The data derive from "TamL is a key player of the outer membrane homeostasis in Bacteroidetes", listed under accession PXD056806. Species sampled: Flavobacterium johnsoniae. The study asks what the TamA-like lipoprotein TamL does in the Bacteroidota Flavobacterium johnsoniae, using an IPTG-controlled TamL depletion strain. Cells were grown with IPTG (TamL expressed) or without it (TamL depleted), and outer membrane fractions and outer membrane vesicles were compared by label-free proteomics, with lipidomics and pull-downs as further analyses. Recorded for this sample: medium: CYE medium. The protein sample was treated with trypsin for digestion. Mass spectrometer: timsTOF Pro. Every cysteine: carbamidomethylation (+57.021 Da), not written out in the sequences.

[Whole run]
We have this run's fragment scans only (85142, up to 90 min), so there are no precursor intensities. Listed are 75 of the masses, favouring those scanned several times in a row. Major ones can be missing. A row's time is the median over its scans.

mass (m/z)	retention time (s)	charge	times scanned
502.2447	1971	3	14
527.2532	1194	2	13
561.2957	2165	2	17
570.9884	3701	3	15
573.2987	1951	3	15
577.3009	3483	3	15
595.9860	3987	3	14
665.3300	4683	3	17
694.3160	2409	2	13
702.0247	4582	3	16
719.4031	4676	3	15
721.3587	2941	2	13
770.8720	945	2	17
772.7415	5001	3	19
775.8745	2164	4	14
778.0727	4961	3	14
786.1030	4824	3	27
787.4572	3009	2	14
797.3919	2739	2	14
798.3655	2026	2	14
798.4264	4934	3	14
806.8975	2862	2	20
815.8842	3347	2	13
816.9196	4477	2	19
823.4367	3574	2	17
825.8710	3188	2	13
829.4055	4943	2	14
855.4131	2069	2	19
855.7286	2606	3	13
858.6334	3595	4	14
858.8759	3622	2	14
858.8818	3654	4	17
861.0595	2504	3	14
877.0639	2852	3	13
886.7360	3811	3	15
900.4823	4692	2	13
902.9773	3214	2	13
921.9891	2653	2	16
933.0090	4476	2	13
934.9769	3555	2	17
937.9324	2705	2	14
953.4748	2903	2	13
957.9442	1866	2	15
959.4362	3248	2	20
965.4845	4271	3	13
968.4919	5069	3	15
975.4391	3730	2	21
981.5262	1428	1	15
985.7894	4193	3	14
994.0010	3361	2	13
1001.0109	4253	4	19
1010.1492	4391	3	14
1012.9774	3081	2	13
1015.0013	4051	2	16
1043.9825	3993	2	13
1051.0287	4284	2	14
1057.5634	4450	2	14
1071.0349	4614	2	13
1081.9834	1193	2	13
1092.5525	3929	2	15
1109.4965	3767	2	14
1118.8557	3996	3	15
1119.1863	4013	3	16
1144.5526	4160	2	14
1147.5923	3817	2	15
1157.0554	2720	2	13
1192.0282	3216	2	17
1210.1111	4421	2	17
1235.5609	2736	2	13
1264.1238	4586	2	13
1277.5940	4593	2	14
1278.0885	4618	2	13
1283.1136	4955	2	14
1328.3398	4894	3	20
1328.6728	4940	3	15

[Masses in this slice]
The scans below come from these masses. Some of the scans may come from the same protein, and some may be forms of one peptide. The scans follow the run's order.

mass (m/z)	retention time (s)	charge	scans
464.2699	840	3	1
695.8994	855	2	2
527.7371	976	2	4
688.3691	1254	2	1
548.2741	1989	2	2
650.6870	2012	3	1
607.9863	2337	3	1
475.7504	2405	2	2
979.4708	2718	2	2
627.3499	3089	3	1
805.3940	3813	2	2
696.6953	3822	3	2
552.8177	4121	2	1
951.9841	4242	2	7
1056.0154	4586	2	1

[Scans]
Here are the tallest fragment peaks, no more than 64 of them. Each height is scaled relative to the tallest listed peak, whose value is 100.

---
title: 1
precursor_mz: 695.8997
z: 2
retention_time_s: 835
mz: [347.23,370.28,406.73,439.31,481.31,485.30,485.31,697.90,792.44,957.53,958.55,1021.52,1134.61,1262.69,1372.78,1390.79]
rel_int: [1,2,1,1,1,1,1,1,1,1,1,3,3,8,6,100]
Peak labels:
y3 347.23
y8 792.44
y10 1021.52
y11 1134.61
y12 1262.69
b3 370.28
b4 485.31
b9 957.53
prec 1390.79
Likeliest peptide: KKIDNTSAVSSIK (50%) or KKIDNTSAVSSLK (50%)
These differ only by I and L, which have the same mass.

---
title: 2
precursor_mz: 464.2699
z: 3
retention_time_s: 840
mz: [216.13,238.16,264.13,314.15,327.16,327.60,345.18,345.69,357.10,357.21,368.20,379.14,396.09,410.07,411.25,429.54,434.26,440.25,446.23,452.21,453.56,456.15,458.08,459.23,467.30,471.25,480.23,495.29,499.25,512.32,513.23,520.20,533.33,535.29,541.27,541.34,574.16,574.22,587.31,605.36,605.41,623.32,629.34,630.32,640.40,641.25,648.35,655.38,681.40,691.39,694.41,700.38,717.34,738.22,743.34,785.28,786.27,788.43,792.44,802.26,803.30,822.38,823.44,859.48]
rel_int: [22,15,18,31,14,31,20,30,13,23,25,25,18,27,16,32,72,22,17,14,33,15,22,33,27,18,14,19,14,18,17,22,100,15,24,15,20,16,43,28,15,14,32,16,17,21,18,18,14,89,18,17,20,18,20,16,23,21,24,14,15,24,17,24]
Peak labels:
y4 434.26
y5 533.33
y7 691.39
y8 792.44
b4-H2O 467.30
int(SAVS) 345.18
int(KID) 357.21
int(KIDN) 471.25
Likeliest peptide: KKIDNTSAVSSIK (45%) or KKIDNTSAVSSLK (45%)
These differ only by I and L, which have the same mass.

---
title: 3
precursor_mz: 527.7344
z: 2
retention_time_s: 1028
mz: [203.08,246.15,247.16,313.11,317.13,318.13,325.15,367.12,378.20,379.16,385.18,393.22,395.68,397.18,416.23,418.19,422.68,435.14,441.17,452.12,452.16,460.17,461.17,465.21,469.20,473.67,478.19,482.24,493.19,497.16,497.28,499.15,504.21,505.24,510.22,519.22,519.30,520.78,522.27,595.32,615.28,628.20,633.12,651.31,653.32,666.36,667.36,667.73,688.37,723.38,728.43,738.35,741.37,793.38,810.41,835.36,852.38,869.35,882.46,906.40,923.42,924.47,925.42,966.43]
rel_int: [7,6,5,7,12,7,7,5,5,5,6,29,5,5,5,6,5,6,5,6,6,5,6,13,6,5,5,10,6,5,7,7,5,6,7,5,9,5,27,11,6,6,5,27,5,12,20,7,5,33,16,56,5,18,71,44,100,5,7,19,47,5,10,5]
Peak labels:
y3 393.22
y4 522.27
y5 651.31
y6 738.35
y7 852.38
y8 923.42
b2 203.08
b3 317.13
y4-NH3 505.24
y7-NH3 835.36
y8-NH3 906.40
prec-NH3(2+) 519.22
int(SEEF) 493.19
Likeliest peptide: MANSEEFAR (99%)
Apparently also in the isolation window: DGASGAIYGSR (2+), giving y4 482.24, y5 595.32, y6 666.36, y7 723.38, y8 810.41

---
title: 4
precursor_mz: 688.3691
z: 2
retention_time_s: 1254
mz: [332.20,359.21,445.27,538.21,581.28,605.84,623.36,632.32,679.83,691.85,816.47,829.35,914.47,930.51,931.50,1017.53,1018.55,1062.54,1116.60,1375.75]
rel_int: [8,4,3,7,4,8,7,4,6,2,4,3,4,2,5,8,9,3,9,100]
Peak labels:
y3 332.20
y4 445.27
y8 816.47
y9 930.51
y10 1017.53
y11 1116.60
b3 359.21
prec 1375.75
Likeliest peptide: MKVSNATQAIQGK (90%)

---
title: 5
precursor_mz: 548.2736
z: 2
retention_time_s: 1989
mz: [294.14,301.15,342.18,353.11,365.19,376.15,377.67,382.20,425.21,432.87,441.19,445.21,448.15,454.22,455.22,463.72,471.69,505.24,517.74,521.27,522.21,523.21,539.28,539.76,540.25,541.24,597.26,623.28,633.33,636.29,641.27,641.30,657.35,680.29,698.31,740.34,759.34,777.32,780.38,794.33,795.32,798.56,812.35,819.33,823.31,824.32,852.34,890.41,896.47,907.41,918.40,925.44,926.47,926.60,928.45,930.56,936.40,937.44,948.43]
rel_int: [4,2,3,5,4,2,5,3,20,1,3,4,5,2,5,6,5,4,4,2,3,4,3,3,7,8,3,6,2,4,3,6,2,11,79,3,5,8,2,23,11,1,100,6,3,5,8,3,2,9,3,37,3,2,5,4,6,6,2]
Peak labels:
y3 425.21
y4 540.25
y5 641.30
y6 698.31
y7 812.35
y8 925.44
y4-NH3 523.21
y5-H2O 623.28
y6-H2O 680.29
y7-H2O 794.33
y7-NH3 795.32
y8-H2O 907.41
y8-H2O(2+) 454.22
b6-NH3 539.28
prec-NH3(2+) 539.76
Likeliest peptide: GILNGTDYSR (99%)

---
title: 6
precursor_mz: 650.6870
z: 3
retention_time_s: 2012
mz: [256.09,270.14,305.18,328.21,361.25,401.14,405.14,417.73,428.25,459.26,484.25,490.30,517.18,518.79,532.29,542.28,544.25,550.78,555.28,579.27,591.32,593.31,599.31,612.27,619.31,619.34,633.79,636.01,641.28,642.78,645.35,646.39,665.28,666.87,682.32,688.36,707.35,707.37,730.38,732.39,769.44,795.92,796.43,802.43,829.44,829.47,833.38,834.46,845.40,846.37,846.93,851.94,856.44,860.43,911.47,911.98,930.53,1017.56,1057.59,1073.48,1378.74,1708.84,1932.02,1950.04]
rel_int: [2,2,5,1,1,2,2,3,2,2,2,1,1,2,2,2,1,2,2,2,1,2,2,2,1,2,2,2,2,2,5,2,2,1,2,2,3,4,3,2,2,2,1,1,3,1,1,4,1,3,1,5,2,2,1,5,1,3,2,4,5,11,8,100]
Peak labels:
y3 361.25
y5 619.34
y7 834.46
y7(2+) 417.73
y13 1378.74
y16 1708.84
y17(2+) 911.47
b7 730.38
b8 829.44
b16(2+) 851.94
y6-H2O 688.36
y9-NH3 1017.56
b5-NH3 555.28
prec 1950.04
Likeliest peptide: KIDNTSAVSSIKSEEITK (50%) or KIDNTSAVSSLKSEEITK (50%)
These differ only by I and L, which have the same mass.

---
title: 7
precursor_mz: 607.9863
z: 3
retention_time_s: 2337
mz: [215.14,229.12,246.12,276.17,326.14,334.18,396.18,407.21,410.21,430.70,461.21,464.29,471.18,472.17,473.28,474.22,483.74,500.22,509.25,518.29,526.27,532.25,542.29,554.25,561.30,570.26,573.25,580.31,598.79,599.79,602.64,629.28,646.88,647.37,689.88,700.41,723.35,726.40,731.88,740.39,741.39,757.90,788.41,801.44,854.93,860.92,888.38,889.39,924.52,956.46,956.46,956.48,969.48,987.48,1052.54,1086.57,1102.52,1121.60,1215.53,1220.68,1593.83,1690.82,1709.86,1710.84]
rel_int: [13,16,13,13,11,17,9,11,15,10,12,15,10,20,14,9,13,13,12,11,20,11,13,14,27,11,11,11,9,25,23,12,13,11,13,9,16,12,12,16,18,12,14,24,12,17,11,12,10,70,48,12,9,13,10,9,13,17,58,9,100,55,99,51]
Peak labels:
y10 1121.60
y10(2+) 561.30
y11 1220.68
y14(2+) 740.39
y15 1593.83
y16(2+) 854.93
b2 229.12
y14-NH3(2+) 731.88
y15-H2O(2+) 788.41
y16-H2O 1690.82
b3-NH3 326.14
int(KSEE) 474.22
Likeliest peptide: IDNTSAVSSIKSEEITK (45%) or IDNTSAVSSLKSEEITK (45%)
These differ only by I and L, which have the same mass.

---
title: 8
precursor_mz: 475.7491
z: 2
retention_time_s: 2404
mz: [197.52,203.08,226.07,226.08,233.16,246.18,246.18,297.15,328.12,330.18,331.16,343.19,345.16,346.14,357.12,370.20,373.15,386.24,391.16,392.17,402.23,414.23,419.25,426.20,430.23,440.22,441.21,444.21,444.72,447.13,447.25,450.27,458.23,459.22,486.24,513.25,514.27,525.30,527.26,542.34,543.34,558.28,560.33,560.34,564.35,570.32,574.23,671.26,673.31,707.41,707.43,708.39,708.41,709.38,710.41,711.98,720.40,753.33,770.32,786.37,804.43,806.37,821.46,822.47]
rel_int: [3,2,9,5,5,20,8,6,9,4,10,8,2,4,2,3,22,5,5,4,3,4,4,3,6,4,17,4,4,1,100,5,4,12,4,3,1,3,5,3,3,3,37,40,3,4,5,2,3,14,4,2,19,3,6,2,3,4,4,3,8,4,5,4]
Peak labels:
y2 246.18
y4 447.25
y5 560.34
y6 707.41
y7 821.46
b3 391.16
y3-NH3 343.19
y4-NH3 430.23
y5-H2O 542.34
y7-NH3 804.43
b2-H2O 226.08
b3-H2O 373.15
b4-H2O 486.24
b7-H2O 786.37
Likeliest peptide: ENFLSNVK (99%)

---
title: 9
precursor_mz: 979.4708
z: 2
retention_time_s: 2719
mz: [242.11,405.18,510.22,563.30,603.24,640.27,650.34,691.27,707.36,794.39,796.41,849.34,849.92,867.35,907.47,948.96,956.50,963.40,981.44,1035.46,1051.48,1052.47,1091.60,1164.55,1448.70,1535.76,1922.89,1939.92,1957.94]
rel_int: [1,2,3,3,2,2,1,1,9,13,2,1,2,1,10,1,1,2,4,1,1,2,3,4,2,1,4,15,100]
Peak labels:
y5 563.30
y6 650.34
y7 707.36
y8 794.39
y9 907.47
y11 1091.60
y14 1448.70
y15 1535.76
y16(2+) 849.92
b5 510.22
b8 867.35
b10 1051.48
b11 1164.55
b3-H2O 242.11
b4-H2O 405.18
b8-H2O 849.34
b9-NH3 963.40
prec 1957.94
Likeliest peptide: TGTYSENNLALSGSSESIK (99%)

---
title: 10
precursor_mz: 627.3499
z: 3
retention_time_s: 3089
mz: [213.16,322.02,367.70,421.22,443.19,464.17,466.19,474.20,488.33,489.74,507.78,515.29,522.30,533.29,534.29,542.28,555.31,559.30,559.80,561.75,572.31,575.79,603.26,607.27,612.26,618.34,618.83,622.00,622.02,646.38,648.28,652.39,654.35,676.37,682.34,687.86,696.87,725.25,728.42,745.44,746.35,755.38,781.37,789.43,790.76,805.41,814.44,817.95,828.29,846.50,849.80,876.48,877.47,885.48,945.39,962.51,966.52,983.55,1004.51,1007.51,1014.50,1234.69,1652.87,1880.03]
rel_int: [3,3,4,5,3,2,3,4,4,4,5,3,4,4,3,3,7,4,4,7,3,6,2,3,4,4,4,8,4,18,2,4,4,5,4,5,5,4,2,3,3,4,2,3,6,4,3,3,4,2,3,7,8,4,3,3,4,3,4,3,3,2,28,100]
Peak labels:
y5 533.29
y6 646.38
y7 745.44
y8 846.50
y13(2+) 696.87
y15 1652.87
y16(2+) 876.48
b4 488.33
b11 1234.69
y5-H2O 515.29
y7-NH3 728.42
y13-H2O(2+) 687.86
y15-H2O(2+) 817.95
b10-H2O(2+) 559.30
b10-NH3(2+) 559.80
prec 1880.03
Likeliest peptide: KVFLSSKEDTVLLDSAK (90%)

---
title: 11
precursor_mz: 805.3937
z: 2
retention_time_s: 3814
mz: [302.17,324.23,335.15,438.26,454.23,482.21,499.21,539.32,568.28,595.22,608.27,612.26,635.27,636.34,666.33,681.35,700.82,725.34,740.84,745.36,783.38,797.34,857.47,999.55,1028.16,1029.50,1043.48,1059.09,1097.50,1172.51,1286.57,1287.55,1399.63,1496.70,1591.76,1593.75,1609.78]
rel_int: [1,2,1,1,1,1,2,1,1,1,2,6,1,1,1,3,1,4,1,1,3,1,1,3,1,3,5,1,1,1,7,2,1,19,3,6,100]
Peak labels:
y2 335.15
y4 612.26
y5 725.34
y8 1043.48
y9 1172.51
y10 1286.57
y11 1399.63
y12 1496.70
b3 324.23
b4 438.26
b6 681.35
y4-NH3 595.22
y10-NH3(2+) 635.27
prec 1609.78
int(PLNE) 454.23
Likeliest peptide: LPLNENGFINYCR (99%)

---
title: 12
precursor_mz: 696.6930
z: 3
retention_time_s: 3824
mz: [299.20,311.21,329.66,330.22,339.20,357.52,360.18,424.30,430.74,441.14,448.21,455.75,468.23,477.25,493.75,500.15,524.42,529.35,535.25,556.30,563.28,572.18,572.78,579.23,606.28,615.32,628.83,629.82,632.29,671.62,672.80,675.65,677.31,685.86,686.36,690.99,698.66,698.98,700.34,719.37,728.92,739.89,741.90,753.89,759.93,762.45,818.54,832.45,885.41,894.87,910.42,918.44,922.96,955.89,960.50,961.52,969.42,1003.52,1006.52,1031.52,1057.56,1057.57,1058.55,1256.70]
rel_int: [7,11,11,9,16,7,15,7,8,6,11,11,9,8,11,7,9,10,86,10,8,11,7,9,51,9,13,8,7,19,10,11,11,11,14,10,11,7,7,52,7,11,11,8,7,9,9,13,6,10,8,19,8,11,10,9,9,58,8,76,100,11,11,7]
Peak labels:
y4 448.21
y5 535.25
y6 606.28
y7 719.37
y7(2+) 360.18
y8 832.45
y10 960.50
y11 1057.56
b10 918.44
b11 1031.52
b14(2+) 628.83
b16(2+) 741.90
a11 1003.52
Likeliest peptide: GKVVDSSGMGIPGAIIASSDAR (90%)

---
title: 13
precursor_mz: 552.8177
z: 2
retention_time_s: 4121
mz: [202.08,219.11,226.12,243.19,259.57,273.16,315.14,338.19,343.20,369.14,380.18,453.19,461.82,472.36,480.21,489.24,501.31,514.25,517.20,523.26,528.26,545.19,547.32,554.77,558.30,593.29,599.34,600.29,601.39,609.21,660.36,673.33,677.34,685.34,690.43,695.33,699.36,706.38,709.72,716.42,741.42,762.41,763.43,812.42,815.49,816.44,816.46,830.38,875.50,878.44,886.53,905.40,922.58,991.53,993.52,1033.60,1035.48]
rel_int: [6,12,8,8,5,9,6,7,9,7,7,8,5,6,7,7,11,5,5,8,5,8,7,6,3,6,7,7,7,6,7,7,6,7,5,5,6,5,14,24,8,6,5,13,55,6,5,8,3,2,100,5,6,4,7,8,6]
Peak labels:
y5 601.39
y6 716.42
y7 815.49
y8 886.53
y9 1033.60
b2 219.11
Likeliest peptide: AFAVDEVLIK (99%)

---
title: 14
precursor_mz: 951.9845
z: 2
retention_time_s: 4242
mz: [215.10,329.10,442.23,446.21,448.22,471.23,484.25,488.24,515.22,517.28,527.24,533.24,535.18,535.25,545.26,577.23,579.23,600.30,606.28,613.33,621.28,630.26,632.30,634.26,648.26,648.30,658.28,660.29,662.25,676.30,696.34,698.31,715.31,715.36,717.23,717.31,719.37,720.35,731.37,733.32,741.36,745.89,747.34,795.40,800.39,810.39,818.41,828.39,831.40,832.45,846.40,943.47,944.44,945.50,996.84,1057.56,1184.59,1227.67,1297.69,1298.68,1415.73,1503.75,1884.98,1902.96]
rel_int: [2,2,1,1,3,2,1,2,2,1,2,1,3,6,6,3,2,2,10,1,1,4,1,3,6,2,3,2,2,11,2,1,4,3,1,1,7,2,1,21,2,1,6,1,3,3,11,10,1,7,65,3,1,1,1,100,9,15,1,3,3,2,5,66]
Against scan 12, the neutral mass is about 185.10 Da lighter. Recurring here: that scan's y4, y5, y6, y7, y8 and y11. Moved by the same mass: scan 12's b11 to 846.40 (b9 here).
Peak labels:
y4 448.22
y5 535.25
y6 606.28
y7 719.37
y8 832.45
y11 1057.56
y13 1227.67
y15 1415.73
y17(2+) 795.40
b5 488.24
b6 545.26
b7 676.30
b8 733.32
b9 846.40
b10 943.47
b13 1184.59
b14 1297.69
b6-H2O 527.24
b7-H2O 658.28
b8-H2O 715.31
b9-H2O 828.39
a7 648.30
a9 818.41
prec 1902.96
Likeliest peptide: VVDSSGMGIPGAIIASSDAR (99%)

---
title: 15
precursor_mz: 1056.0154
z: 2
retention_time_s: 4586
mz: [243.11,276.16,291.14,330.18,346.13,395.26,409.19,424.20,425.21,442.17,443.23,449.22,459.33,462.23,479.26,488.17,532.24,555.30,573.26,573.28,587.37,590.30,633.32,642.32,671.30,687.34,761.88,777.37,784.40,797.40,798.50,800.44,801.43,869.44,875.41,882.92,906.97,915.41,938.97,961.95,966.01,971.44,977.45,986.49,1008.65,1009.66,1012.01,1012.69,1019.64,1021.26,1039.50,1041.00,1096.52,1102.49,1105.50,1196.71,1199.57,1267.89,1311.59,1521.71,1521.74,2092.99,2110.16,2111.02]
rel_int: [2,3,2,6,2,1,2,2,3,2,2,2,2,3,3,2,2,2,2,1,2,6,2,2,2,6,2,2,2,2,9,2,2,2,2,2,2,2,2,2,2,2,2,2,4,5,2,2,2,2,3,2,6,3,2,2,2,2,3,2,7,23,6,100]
Peak labels:
y2 276.16
y5 633.32
y8 1096.52
y10 1311.59
y12 1521.74
y15(2+) 938.97
b4 462.23
b5 590.30
b6 687.34
b7 800.44
b3-H2O 330.18
b5-NH3 573.26
prec 2111.02
Likeliest peptide: FSLNQPINTNWYDEITR (99%)

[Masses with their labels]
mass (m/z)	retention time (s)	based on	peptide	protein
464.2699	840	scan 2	KKIDNTSAVSSIK (I or L uncertain)	SusC-like TonB-dependent receptor (A5FE36)
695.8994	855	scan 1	KKIDNTSAVSSIK (I or L uncertain)	SusC-like TonB-dependent receptor (A5FE36)
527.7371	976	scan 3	MANSEEFAR	SusC-like TonB-dependent receptor (A5FE36)
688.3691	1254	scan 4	MKVSNATQAIQGK	SusC-like TonB-dependent receptor (A5FE36)
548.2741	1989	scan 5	GILNGTDYSR	SusC-like TonB-dependent receptor (A5FE36)
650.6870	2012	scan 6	KIDNTSAVSSIKSEEITK (I or L uncertain)	SusC-like TonB-dependent receptor (A5FE36)
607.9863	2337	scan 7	IDNTSAVSSIKSEEITK (I or L uncertain)	SusC-like TonB-dependent receptor (A5FE36)
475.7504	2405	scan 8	ENFLSNVK	SusC-like TonB-dependent receptor (A5FE36)
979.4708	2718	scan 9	TGTYSENNLALSGSSESIK	SusC-like TonB-dependent receptor (A5FE36)
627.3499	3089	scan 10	KVFLSSKEDTVLLDSAK	Uncharacterized protein (A0A1M5W4S8)
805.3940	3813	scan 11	LPLNENGFINYCR	SusC-like TonB-dependent receptor (A5FE36)
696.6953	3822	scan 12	GKVVDSSGMGIPGAIIASSDAR	SusC-like TonB-dependent receptor (A5FE36)
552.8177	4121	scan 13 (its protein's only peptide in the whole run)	AFAVDEVLIK	Uncharacterized protein (A0A1M5MTA7) (rests on one peptide)
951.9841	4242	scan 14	VVDSSGMGIPGAIIASSDAR	SusC-like TonB-dependent receptor (A5FE36)
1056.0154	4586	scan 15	FSLNQPINTNWYDEITR	SusC-like TonB-dependent receptor (A5FE36)

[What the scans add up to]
- Scans 1, 2, 3, 4, 5, 6, 7, 8, 9, 11, 12, 14 and 15: 12 peptides of SusC-like TonB-dependent receptor (Fjoh_3525, A5FE36). These scans cover residues 27-48, 112-143, 249-257, 269-304, 316-325, 612-619 and 935-947 of its 1000 residues.